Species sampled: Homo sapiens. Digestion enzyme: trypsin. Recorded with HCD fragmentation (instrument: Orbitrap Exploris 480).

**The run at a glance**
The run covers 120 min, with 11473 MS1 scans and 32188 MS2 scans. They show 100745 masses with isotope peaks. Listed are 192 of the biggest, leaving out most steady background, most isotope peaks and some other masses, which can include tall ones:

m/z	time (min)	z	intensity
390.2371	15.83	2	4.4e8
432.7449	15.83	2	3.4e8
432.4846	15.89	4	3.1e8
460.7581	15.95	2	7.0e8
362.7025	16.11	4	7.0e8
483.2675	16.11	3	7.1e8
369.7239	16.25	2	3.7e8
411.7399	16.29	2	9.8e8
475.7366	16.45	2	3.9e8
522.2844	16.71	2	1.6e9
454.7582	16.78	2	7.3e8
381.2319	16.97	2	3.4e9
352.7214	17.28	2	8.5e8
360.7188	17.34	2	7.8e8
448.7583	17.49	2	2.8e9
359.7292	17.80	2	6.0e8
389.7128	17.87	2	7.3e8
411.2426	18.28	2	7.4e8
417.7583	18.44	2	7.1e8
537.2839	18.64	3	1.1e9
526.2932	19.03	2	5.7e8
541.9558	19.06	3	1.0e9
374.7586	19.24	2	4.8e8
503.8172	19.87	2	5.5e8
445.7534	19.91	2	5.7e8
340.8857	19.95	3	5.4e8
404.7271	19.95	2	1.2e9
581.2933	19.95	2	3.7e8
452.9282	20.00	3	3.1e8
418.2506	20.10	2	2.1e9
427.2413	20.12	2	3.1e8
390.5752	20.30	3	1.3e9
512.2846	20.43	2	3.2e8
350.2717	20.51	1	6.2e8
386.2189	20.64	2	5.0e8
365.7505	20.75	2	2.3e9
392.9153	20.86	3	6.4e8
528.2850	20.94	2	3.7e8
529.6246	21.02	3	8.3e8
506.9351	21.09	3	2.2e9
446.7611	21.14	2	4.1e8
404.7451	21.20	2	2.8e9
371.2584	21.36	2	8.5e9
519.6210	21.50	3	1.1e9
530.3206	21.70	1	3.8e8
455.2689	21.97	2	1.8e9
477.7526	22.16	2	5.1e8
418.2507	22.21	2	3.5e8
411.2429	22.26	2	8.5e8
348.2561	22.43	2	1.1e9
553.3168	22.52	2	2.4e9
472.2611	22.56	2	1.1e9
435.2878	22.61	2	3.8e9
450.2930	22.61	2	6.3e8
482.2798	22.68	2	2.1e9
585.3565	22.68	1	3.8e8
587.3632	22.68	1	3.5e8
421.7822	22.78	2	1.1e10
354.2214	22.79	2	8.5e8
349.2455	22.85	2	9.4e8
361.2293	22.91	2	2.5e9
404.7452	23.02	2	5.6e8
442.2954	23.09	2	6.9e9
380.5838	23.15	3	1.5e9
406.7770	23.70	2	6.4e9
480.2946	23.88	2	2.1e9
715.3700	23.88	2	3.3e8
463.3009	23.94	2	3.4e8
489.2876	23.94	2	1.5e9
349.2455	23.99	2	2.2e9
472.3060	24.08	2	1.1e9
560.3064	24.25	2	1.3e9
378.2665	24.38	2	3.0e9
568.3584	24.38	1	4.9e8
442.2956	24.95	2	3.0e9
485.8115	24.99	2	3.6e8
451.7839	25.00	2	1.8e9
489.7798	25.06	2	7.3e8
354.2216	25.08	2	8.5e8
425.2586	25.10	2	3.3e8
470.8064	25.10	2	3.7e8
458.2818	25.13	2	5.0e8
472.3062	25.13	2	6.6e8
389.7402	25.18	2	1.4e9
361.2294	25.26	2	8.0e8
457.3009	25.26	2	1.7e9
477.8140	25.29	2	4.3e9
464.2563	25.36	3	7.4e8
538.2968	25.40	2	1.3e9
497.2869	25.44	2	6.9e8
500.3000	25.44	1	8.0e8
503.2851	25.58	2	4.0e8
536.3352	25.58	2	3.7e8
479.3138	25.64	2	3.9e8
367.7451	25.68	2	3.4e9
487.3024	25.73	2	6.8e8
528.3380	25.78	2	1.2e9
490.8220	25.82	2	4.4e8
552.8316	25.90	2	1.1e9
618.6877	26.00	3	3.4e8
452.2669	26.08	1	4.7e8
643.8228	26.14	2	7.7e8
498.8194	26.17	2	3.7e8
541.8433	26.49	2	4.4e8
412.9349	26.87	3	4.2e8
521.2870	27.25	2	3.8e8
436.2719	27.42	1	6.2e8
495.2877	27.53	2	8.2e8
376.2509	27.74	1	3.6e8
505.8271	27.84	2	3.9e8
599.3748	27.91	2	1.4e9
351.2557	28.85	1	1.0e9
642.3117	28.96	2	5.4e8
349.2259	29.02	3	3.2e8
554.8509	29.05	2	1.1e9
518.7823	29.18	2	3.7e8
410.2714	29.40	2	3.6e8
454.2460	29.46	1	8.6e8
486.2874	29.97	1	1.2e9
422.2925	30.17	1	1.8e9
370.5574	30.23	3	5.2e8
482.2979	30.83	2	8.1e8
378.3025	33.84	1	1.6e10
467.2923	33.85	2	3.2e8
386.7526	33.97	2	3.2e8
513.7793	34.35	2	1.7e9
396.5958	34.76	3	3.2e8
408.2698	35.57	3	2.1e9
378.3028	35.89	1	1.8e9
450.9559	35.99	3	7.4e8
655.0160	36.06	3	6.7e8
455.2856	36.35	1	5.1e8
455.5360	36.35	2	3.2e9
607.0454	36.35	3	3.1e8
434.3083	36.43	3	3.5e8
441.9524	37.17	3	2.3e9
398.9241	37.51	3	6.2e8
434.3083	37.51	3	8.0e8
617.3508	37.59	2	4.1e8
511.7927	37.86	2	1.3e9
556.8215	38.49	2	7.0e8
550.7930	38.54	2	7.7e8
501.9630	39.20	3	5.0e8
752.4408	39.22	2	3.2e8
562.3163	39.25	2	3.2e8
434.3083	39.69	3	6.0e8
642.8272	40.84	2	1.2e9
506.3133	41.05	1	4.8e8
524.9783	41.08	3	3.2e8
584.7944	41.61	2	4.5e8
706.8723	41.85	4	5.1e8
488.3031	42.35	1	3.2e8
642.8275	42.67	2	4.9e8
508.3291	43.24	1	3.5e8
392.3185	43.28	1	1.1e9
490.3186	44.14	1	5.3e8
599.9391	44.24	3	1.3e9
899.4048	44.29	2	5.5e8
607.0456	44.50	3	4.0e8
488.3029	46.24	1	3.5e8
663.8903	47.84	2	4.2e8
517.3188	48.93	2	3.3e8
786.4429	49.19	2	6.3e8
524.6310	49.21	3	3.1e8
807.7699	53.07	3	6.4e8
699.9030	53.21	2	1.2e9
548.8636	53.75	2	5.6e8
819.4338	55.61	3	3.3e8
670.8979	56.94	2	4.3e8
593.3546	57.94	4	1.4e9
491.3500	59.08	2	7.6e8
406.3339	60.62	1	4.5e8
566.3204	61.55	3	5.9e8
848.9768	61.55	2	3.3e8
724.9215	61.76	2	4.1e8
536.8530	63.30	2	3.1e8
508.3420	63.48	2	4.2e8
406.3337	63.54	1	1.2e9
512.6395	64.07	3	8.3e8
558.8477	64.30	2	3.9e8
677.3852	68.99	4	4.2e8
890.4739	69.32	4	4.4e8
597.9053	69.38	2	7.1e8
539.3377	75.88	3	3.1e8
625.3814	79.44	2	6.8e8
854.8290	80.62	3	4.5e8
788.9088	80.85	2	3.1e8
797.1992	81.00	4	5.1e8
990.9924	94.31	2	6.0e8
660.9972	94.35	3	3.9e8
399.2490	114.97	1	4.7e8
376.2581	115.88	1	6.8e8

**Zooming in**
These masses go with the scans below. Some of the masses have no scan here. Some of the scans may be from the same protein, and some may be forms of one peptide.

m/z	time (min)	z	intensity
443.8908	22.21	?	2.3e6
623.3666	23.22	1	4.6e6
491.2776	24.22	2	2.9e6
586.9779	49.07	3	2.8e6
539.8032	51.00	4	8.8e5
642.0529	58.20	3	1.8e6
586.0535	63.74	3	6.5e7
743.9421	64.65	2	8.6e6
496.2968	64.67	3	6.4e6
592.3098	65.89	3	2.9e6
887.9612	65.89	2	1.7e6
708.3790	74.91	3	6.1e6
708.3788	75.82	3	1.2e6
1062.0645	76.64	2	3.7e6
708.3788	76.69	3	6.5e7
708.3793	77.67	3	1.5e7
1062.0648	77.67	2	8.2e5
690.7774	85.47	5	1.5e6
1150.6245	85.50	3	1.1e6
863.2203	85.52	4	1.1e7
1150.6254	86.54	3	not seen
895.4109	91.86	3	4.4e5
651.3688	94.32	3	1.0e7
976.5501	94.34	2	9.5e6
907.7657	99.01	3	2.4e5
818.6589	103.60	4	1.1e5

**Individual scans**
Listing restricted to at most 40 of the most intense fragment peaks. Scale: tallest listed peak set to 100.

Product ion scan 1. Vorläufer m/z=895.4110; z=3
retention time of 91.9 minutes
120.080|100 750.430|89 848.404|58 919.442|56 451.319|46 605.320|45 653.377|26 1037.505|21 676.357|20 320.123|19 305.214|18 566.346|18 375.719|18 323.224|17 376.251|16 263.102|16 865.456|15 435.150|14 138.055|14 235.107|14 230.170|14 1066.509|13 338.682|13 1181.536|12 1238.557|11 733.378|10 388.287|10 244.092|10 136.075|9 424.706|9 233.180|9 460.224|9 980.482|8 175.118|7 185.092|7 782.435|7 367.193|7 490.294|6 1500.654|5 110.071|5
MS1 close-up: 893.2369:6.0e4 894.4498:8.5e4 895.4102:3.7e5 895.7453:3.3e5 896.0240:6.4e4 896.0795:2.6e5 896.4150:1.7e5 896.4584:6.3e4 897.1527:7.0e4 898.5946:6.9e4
Best hit: [TMTpro]-AGGDAGDAFDGFDFGDDPSDK[TMTpro] - firm
Fragment matches:
F immonium	120.080
y4+	750.430
b7+	848.404
b8+	919.442
y1+	451.319
b4+	605.320
y3+	653.377
y7+	1037.505
b5+	676.357
FDG internal	320.123
cleaved tag	305.214
y2+	566.346
y4++	375.719
b1+	376.251
FD internal	263.102
y5+	865.456
DGFD internal	435.150
FD-CO internal	235.107
b9+	1066.509
b10+	1181.536
b11+	1238.557
b6+	733.378
GDA internal	244.092
y6+	980.482
PS internal	185.092
b3+	490.294
b13+	1500.654

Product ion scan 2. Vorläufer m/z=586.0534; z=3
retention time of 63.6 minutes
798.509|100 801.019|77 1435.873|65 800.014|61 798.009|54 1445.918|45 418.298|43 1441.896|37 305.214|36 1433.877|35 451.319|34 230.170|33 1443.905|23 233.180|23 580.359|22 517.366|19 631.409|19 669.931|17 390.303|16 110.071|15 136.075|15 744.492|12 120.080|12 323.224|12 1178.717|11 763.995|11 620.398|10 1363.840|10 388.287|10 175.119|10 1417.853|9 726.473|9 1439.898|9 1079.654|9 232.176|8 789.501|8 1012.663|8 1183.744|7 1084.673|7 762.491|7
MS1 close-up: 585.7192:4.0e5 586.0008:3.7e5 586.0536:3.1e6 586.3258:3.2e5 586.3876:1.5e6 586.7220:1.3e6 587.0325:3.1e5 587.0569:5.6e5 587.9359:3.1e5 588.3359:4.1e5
Best hit: [TMTpro]-IVNLK[TMTpro]EK[TMTpro] - firm
Fragment matches:
b1+	418.298
cleaved tag	305.214
y1+	451.319
y2+	580.359
b2+	517.366
b3+	631.409
y6++	669.931
a1+	390.303
b4+	744.492
y5++	620.398
y3+	1012.663

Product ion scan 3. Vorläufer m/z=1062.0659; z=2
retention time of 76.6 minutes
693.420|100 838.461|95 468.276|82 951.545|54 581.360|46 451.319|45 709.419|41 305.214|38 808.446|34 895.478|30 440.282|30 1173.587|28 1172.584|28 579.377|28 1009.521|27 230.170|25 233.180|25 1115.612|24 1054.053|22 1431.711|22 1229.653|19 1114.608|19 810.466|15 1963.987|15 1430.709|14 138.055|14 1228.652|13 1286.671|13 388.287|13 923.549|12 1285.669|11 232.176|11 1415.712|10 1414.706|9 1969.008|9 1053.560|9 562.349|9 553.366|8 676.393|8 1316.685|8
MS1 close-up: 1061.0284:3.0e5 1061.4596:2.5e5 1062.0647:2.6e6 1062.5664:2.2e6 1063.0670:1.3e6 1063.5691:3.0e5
Best hit: [TMTpro]-YLQEIYNSN[Deamidated]NQK[TMTpro] - firm
Fragment matches:
y3+	693.420
b4+	838.461
b1+	468.276
b5+	951.545
b2+	581.360
y1+	451.319
b3+	709.419
cleaved tag	305.214
y4+	808.446
y5+	895.478
a1+	440.282
y7+ M+1	1173.587
y7+	1172.584
y2+	579.377
y6+	1009.521
b6+ M+1	1115.612
b9+ M+1	1431.711
b7+ M+1	1229.653
b6+	1114.608
a4+	810.466
b9+	1430.709
b7+	1228.652
y8+ M+1	1286.671
a5+	923.549
y8+	1285.669
y9+ M+1	1415.712
y9+	1414.706
parent-NH3++	1053.560
y2-NH3+	562.349
a2+	553.366
y3-NH3+	676.393

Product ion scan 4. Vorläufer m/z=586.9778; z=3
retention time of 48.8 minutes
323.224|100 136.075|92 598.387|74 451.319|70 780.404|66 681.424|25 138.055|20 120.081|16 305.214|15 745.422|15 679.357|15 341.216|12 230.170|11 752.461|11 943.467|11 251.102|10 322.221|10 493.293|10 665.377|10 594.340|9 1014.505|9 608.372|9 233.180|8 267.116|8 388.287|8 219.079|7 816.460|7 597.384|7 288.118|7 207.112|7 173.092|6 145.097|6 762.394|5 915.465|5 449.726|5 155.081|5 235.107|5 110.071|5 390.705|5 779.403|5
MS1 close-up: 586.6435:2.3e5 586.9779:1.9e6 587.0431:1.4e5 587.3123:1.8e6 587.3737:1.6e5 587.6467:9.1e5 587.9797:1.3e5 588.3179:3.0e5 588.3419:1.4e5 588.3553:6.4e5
Best hit: [TMTpro]-TSTADYAM[Oxidation]FK[TMTpro] - firm
Fragment matches:
Y immonium	136.075
y2+	598.387
y1+	451.319
b5+	780.404
y3-CH4SO+	681.424
F immonium	120.081
cleaved tag	305.214
y3+	745.422
y4-CH4SO+	752.461
b6+	943.467
b2+	493.293
b4+	665.377
b3+	594.340
b7+	1014.505
AM[Oxidation] internal	219.079
y4+	816.460
TAD internal	288.118
YA-CO internal	207.112
TA internal	173.092
TA-CO internal	145.097
b5-H2O+	762.394
TA-H2O internal	155.081
YA internal	235.107

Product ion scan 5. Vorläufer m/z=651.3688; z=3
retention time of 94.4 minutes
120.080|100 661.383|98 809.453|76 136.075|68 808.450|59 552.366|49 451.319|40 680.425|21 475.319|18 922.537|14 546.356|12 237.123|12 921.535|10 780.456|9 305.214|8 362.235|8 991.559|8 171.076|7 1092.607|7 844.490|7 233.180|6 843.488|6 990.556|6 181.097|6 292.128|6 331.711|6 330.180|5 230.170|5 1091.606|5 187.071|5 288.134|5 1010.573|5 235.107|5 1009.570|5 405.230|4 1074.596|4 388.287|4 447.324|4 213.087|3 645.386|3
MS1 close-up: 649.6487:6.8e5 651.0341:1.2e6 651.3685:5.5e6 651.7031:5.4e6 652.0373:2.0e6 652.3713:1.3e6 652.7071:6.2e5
Best hit: [TMTpro]-GIADFLSTYQTK[TMTpro] - firm
Fragment matches:
F immonium	120.080
b4+	661.383
Y immonium	136.075
b5+	808.450
y2+	552.366
y1+	451.319
y3+	680.425
b2+	475.319
b3+	546.356
b6+	921.535
a5+	780.456
cleaved tag	305.214
b1+	362.235
b7-H2O+ M+1	991.559
y4+ M+1	844.490
y4+	843.488
b7-H2O+	990.556
YQ internal	292.128
y3-H2O++	331.711
b8-H2O+	1091.606
AD internal	187.071
a2+	447.324

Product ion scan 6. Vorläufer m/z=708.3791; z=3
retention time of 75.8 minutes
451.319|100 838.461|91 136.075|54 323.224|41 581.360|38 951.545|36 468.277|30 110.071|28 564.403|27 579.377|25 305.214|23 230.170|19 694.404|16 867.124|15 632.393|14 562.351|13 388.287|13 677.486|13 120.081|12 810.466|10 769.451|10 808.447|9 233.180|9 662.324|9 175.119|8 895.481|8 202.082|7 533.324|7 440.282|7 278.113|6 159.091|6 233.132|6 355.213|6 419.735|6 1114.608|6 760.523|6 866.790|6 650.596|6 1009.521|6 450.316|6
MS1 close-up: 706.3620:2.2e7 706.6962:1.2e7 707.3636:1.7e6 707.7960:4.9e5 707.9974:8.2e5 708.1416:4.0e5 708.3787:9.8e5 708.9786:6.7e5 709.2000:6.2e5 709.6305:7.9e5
Same neutral mass as scan 3, in a different charge state. A modification may sit on another residue here, which would move the fragments between the two sites. Shared peaks include that scan's b4+, b5+, b6+, y1+, y2+, y4+, y5+ and y6+.
Best hit: [TMTpro]-YLQEIYNSNN[Deamidated]QK[TMTpro] - firm
Fragment matches:
y1+	451.319
b4+	838.461
Y immonium	136.075
b2+	581.360
b5+	951.545
b1+	468.277
y2+	579.377
cleaved tag	305.214
y3+	694.404
y2-NH3+	562.351
a4+	810.466
y4+	808.447
y5+	895.481
NS internal	202.082
a1+	440.282
YN internal	278.113
b6+	1114.608
y6+	1009.521

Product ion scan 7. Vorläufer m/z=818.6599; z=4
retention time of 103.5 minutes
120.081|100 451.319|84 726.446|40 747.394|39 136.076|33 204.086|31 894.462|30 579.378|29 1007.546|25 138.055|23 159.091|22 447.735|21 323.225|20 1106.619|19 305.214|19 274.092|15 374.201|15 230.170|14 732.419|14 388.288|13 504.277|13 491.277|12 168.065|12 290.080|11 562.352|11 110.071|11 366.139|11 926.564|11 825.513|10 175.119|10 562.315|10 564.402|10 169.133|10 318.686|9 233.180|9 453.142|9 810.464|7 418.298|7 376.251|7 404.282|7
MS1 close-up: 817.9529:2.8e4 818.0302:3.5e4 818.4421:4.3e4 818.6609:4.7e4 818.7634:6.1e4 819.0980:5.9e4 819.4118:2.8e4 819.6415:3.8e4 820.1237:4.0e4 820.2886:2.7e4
Best hit: [TMTpro]-AN[Deamidated]QQFLVYC[Carbamidomethyl]EIDGSGN[Deamidated]GWTVFQK[TMTpro] - good
Fragment matches:
F immonium	120.081
y1+	451.319
y3+	726.446
b4+	747.394
Y immonium	136.076
b5+	894.462
y2+	579.378
b6+	1007.546
W immonium	159.091
b7+	1106.619
cleaved tag	305.214
b2+	491.277
C[Carbamidomethyl]E internal	290.080
y2-NH3+	562.352
y5+	926.564
y4+	825.513
YC[Carbamidomethyl]E internal	453.142
b1+	376.251

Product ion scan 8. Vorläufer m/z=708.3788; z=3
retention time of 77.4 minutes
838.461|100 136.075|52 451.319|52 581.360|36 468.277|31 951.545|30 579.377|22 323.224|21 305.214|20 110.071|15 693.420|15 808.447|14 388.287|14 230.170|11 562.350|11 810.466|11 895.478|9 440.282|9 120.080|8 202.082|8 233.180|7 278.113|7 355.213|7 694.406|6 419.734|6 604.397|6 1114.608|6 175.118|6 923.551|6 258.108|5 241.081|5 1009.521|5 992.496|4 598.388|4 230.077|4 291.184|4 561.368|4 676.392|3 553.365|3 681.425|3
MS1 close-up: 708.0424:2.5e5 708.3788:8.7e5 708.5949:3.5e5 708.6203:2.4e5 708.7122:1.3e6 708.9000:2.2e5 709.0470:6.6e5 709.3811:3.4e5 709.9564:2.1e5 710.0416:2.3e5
The same precursor as scan 6, but 2 min later. A modification may sit on another residue here, which would move the fragments between the two sites. The peaks in common include scan 6's b4+, b5+, b6+, y1+, y2+, y4+, y5+ and y6+.
Best hit: [TMTpro]-YLQEIYNSN[Deamidated]NQK[TMTpro] - good; alternatively [TMTpro]-YLQEIYNSNN[Deamidated]QK[TMTpro] - speculative
The site of the modification is ambiguous.
Fragment matches, taking the likeliest candidate:
b4+	838.461
Y immonium	136.075
y1+	451.319
b2+	581.360
b1+	468.277
b5+	951.545
y2+	579.377
cleaved tag	305.214
y3+	693.420
y4+	808.447
y2-NH3+	562.350
a4+	810.466
y5+	895.478
a1+	440.282
NS internal	202.082
YN internal	278.113
b6+	1114.608
a5+	923.551
QE internal	258.108
y6+	1009.521
y6-NH3+	992.496
N[Deamidated]N internal	230.077
y2-H2O+	561.368
y3-NH3+	676.392
a2+	553.365
a3+	681.425

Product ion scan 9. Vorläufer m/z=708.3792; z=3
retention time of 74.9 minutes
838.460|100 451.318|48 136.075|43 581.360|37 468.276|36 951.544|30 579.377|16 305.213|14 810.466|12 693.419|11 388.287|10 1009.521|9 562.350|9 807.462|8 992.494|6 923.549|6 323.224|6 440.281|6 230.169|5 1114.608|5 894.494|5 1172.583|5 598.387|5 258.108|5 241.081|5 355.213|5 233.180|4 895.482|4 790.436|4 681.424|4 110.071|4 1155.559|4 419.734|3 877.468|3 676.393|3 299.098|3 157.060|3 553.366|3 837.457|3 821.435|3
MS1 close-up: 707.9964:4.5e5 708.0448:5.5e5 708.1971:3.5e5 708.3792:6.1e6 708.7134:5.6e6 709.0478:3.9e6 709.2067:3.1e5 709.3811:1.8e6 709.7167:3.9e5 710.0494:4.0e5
The same precursor as scan 6. A modification may sit on another residue here, which would move the fragments between the two sites. Shared peaks include that scan's b1+, b2+, b4+, b5+, b6+, y1+, y2+ and y6+.
Best hit: [TMTpro]-YLQEIYN[Deamidated]SNNQK[TMTpro] - good
Fragment matches:
b4+	838.460
y1+	451.318
Y immonium	136.075
b2+	581.360
b1+	468.276
b5+	951.544
y2+	579.377
cleaved tag	305.213
a4+	810.466
y3+	693.419
y6+	1009.521
y2-NH3+	562.350
y4+	807.462
y6-NH3+	992.494
a5+	923.549
a1+	440.281
b6+	1114.608
y5+	894.494
y7+	1172.583
QE internal	258.108
y4-NH3+	790.436
a3+	681.424
y7-NH3+	1155.559
y5-NH3+	877.468
y3-NH3+	676.393
a2+	553.366
b4-NH3+	821.435

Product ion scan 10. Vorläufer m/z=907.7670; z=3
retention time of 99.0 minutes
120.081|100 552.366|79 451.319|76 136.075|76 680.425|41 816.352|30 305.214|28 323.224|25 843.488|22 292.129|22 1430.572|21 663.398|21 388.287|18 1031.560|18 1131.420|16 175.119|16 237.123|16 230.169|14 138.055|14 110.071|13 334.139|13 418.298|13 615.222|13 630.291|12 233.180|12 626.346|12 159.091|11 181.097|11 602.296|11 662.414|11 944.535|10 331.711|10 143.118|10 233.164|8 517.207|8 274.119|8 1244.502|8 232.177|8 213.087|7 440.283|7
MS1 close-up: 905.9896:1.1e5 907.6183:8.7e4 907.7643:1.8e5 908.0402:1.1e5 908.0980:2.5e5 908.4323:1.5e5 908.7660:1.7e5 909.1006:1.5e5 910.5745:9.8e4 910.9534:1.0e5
Relative to scan 5, this peptide measures about 769.19 Da heavier. Shared peaks include that scan's y1+, y2+, y3+ and y4+. Moved by the same mass: scan 5's b1+ to 1131.420 (b10+ here), b2+ to 1244.502 (b11+ here), b4+ to 1430.572 (b13+ here).
Best hit: FGSYC[Carbamidomethyl]PTTC[Carbamidomethyl]GIADFLSTYQTK[TMTpro] - firm
Fragment matches:
F immonium	120.081
y2+	552.366
y1+	451.319
Y immonium	136.075
y3+	680.425
cleaved tag	305.214
y4+	843.488
b3+	292.129
b13+	1430.572
y3-NH3+	663.398
y6+	1031.560
b10+	1131.420
ADF internal	334.139
b5+	615.222
PTTC[Carbamidomethyl]GI internal	630.291
y3-H2O+	662.414
y5+	944.535
y3-H2O++	331.711
PTTC[Carbamidomethyl]G internal	517.207
b3-H2O+	274.119
b11+	1244.502

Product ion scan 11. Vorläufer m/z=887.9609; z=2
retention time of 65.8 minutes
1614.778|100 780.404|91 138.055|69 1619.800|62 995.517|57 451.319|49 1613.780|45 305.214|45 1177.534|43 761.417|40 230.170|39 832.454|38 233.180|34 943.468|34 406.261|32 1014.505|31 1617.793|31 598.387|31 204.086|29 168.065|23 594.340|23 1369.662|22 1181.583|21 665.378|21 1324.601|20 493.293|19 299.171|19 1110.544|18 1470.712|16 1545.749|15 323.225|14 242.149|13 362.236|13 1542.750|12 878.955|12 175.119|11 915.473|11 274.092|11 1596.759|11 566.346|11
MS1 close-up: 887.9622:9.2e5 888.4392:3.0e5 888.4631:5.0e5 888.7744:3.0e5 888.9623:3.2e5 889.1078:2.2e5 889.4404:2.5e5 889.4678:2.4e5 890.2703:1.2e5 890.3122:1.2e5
Compared with scan 4, this peptide measures about 16.00 Da heavier. Shared peaks include scan 4's b2+, b3+, b4+, b5+, b6+, b7+, y1+ and y2+. Moved by the same mass: scan 4's y3+ to 761.417, y4+ to 832.454.
Best hit: [TMTpro]-TSTADYAM[Dioxidation]FK[TMTpro] - good
Fragment matches:
b5+	780.404
y5+	995.517
y1+	451.319
cleaved tag	305.214
b8+	1177.534
y3+	761.417
y4+	832.454
b6+	943.468
b1+	406.261
b7+	1014.505
y2+	598.387
b3+	594.340
y9+	1369.662
y7+	1181.583
b4+	665.378
b9+	1324.601
b2+	493.293
y6+	1110.544
parent-H2O++	878.955
a6+	915.473
a3+	566.346

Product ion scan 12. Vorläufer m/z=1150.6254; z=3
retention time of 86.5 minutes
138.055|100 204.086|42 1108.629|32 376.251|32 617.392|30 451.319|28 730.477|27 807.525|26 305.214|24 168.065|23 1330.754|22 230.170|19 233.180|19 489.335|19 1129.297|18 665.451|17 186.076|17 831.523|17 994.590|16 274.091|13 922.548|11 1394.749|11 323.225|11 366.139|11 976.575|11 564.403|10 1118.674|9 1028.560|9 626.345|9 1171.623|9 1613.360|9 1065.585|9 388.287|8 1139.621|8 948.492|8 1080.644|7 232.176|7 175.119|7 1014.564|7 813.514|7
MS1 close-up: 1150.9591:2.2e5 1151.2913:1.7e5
Best hit: [TMTpro]-AIQLTYNPDESSK[TMTpro]PN[Deamidated]M[Oxidation]IDAATLK[TMTpro] - fair; alternatively [TMTpro]-AIQLTYNPDESSK[TMTpro]P[Oxidation]N[Deamidated]MIDAATLK[TMTpro] - speculative
The site of the modification is ambiguous.
Fragment matches, taking the likeliest candidate:
b7+	1108.629
b1+	376.251
b3+	617.392
y1+	451.319
b4+	730.477
y5+	807.525
cleaved tag	305.214
y10-CH4SO+	1330.754
b2+	489.335
parent-CH4SO+++	1129.297
y3+	665.451
b5+	831.523
b6+	994.590
y6+	922.548
y10+	1394.749
b6-H2O+	976.575
y2+	564.403
y8-CH4SO+	1118.674
b13++	1028.560
y16++	1171.623
y14++	1065.585
y16-CH4SO++	1139.621
PDESSK[TMTpro] internal	948.492
b5-H2O+	813.514

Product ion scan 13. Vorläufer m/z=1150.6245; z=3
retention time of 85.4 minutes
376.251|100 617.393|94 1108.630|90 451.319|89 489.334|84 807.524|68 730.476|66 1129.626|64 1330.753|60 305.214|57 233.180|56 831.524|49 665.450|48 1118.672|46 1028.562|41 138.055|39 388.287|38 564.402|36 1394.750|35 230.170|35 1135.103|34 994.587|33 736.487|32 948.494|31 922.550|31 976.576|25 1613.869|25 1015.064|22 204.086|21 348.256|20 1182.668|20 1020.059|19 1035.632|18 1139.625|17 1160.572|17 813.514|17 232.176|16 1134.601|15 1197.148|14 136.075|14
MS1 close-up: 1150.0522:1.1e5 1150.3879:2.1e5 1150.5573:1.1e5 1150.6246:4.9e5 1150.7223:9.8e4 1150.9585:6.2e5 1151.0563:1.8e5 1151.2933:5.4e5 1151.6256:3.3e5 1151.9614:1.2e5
Best hit: [TMTpro]-AIQLTYNPDESSK[TMTpro]PN[Deamidated]M[Oxidation]IDAATLK[TMTpro] - firm
Fragment matches:
b1+	376.251
b3+	617.393
b7+	1108.630
y1+	451.319
b2+	489.334
y5+	807.524
b4+	730.476
y10-CH4SO+	1330.753
cleaved tag	305.214
b5+	831.524
y3+	665.450
y8-CH4SO+	1118.672
b13++	1028.562
y2+	564.402
y10+	1394.750
b15++ M+1	1135.103
b6+	994.587
y4+	736.487
PDESSK[TMTpro] internal	948.494
y6+	922.550
b6-H2O+	976.576
a1+	348.256
y8+	1182.668
y7+	1035.632
b5-H2O+	813.514
b15++	1134.601
Y immonium	136.075

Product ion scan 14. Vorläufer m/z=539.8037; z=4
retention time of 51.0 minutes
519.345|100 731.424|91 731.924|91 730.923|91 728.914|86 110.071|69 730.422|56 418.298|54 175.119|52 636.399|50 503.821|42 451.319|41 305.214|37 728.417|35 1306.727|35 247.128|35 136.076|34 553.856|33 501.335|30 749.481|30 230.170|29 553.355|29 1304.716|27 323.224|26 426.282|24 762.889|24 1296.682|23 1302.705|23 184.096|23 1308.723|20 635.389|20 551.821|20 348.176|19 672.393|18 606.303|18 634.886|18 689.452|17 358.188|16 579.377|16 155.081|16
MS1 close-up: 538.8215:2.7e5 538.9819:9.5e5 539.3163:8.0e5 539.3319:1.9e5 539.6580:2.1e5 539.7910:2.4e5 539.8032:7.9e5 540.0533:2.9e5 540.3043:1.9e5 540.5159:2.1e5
Best hit: [TMTpro]-LTIGEGQ[Deamidated]Q[Deamidated]HHLGGAK[TMTpro] - good
Fragment matches:
b2+	519.345
H immonium	110.071
b1+	418.298
y4+	636.399
y1+	451.319
cleaved tag	305.214
b2-H2O+	501.335
y5+	749.481
y12++	762.889
b4+	689.452
y3+	579.377

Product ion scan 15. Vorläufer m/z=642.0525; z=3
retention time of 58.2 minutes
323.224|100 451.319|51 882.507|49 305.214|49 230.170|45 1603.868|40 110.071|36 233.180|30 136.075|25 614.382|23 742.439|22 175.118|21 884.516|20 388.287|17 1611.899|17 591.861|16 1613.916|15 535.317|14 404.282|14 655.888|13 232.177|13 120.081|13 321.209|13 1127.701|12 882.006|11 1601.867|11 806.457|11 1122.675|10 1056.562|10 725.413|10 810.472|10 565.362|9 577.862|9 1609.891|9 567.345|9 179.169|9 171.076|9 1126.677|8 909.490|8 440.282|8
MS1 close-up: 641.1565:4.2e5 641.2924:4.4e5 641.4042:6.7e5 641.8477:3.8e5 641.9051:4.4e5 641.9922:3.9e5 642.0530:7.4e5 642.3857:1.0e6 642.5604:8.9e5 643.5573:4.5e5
Best hit: [TMTpro]-K[TMTpro]NW[Dioxidation]IQYK[TMTpro] - good
Fragment matches:
y1+	451.319
cleaved tag	305.214
Y immonium	136.075
y2+	614.382
y3+	742.439
b4++	591.861
b3++	535.317
b5++	655.888
y5-NH3+	1056.562
y3-NH3+	725.413

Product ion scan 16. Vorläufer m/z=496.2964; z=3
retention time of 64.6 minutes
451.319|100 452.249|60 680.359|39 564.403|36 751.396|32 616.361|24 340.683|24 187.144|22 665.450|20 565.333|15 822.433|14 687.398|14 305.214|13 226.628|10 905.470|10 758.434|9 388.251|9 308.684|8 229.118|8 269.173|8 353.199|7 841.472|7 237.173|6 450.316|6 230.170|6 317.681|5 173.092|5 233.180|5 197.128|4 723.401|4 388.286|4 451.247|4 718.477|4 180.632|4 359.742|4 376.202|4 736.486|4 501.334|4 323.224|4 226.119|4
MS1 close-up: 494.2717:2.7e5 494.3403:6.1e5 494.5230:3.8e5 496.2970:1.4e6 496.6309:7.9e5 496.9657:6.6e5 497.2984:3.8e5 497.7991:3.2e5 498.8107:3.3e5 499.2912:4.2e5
Against scan 13, the neutral mass is about 1962.98 Da lighter. Shared peaks include scan 13's y1+, y2+, y3+ and y4+.
Best hit: [TMTpro]-M[Oxidation]IDAATLK[TMTpro] - firm
Fragment matches:
y1+	451.319
b1+	452.249
b3+	680.359
y2+	564.403
b4+	751.396
b3-CH4SO+	616.361
y3+	665.450
b2+	565.333
b5+	822.433
b4-CH4SO+	687.398
cleaved tag	305.214
b6-H2O+	905.470
b5-CH4SO+	758.434
ID internal	229.118
AT internal	173.092
a4+	723.401
y4-H2O+	718.477
y4-H2O++	359.742
y4+	736.486
b2-CH4SO+	501.334

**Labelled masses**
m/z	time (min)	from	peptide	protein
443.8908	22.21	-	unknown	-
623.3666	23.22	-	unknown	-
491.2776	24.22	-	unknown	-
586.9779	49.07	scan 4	[TMTpro]-TSTADYAM[Oxidation]FK[TMTpro]	FGG
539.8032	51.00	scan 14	[TMTpro]-LTIGEGQ[Deamidated]Q[Deamidated]HHLGGAK[TMTpro]	FGG
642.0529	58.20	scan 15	[TMTpro]-K[TMTpro]NW[Dioxidation]IQYK[TMTpro]	FGG
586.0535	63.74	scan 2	[TMTpro]-IVNLK[TMTpro]EK[TMTpro]	FGG
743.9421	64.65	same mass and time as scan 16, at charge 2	[TMTpro]-M[Oxidation]IDAATLK[TMTpro]	FGG (or a close relative)
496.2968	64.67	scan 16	[TMTpro]-M[Oxidation]IDAATLK[TMTpro]	FGG (or a close relative)
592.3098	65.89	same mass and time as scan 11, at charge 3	[TMTpro]-TSTADYAM[Dioxidation]FK[TMTpro]	FGG
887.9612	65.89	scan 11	[TMTpro]-TSTADYAM[Dioxidation]FK[TMTpro]	FGG
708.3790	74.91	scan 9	[TMTpro]-YLQEIYN[Deamidated]SNNQK[TMTpro]	FGG
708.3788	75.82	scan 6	[TMTpro]-YLQEIYNSNN[Deamidated]QK[TMTpro]	FGG
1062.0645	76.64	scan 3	[TMTpro]-YLQEIYNSN[Deamidated]NQK[TMTpro]	FGG
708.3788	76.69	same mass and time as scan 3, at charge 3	[TMTpro]-YLQEIYNSN[Deamidated]NQK[TMTpro]	FGG
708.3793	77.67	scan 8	[TMTpro]-YLQEIYNSN[Deamidated]NQK[TMTpro] (site uncertain)	FGG
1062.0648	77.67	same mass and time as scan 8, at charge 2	[TMTpro]-YLQEIYNSN[Deamidated]NQK[TMTpro] (site uncertain)	FGG
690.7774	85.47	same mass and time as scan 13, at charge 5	[TMTpro]-AIQLTYNPDESSK[TMTpro]PN[Deamidated]M[Oxidation]IDAATLK[TMTpro]	FGG
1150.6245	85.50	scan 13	[TMTpro]-AIQLTYNPDESSK[TMTpro]PN[Deamidated]M[Oxidation]IDAATLK[TMTpro]	FGG
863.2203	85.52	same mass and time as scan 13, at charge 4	[TMTpro]-AIQLTYNPDESSK[TMTpro]PN[Deamidated]M[Oxidation]IDAATLK[TMTpro]	FGG
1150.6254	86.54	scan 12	[TMTpro]-AIQLTYNPDESSK[TMTpro]PN[Deamidated]M[Oxidation]IDAATLK[TMTpro] (site uncertain)	FGG
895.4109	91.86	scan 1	[TMTpro]-AGGDAGDAFDGFDFGDDPSDK[TMTpro]	FGG
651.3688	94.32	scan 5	[TMTpro]-GIADFLSTYQTK[TMTpro]	FGG
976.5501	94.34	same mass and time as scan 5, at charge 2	[TMTpro]-GIADFLSTYQTK[TMTpro]	FGG
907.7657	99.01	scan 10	FGSYC[Carbamidomethyl]PTTC[Carbamidomethyl]GIADFLSTYQTK[TMTpro]	FGG
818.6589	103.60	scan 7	[TMTpro]-AN[Deamidated]QQFLVYC[Carbamidomethyl]EIDGSGN[Deamidated]GWTVFQK[TMTpro]	FGG

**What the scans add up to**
- Scans 1, 2, 3, 4, 5, 6, 7, 8, 9, 10, 11, 12, 13, 14, 15 and 16: 11 peptides of Fibrinogen gamma chain (FGG, P02679). These scans cover residues 41-61, 89-111, 135-153, 200-222, 232-238, 283-292, 308-328 and 418-432 of its 453 residues. 1 of the peptides could also come from a close relative.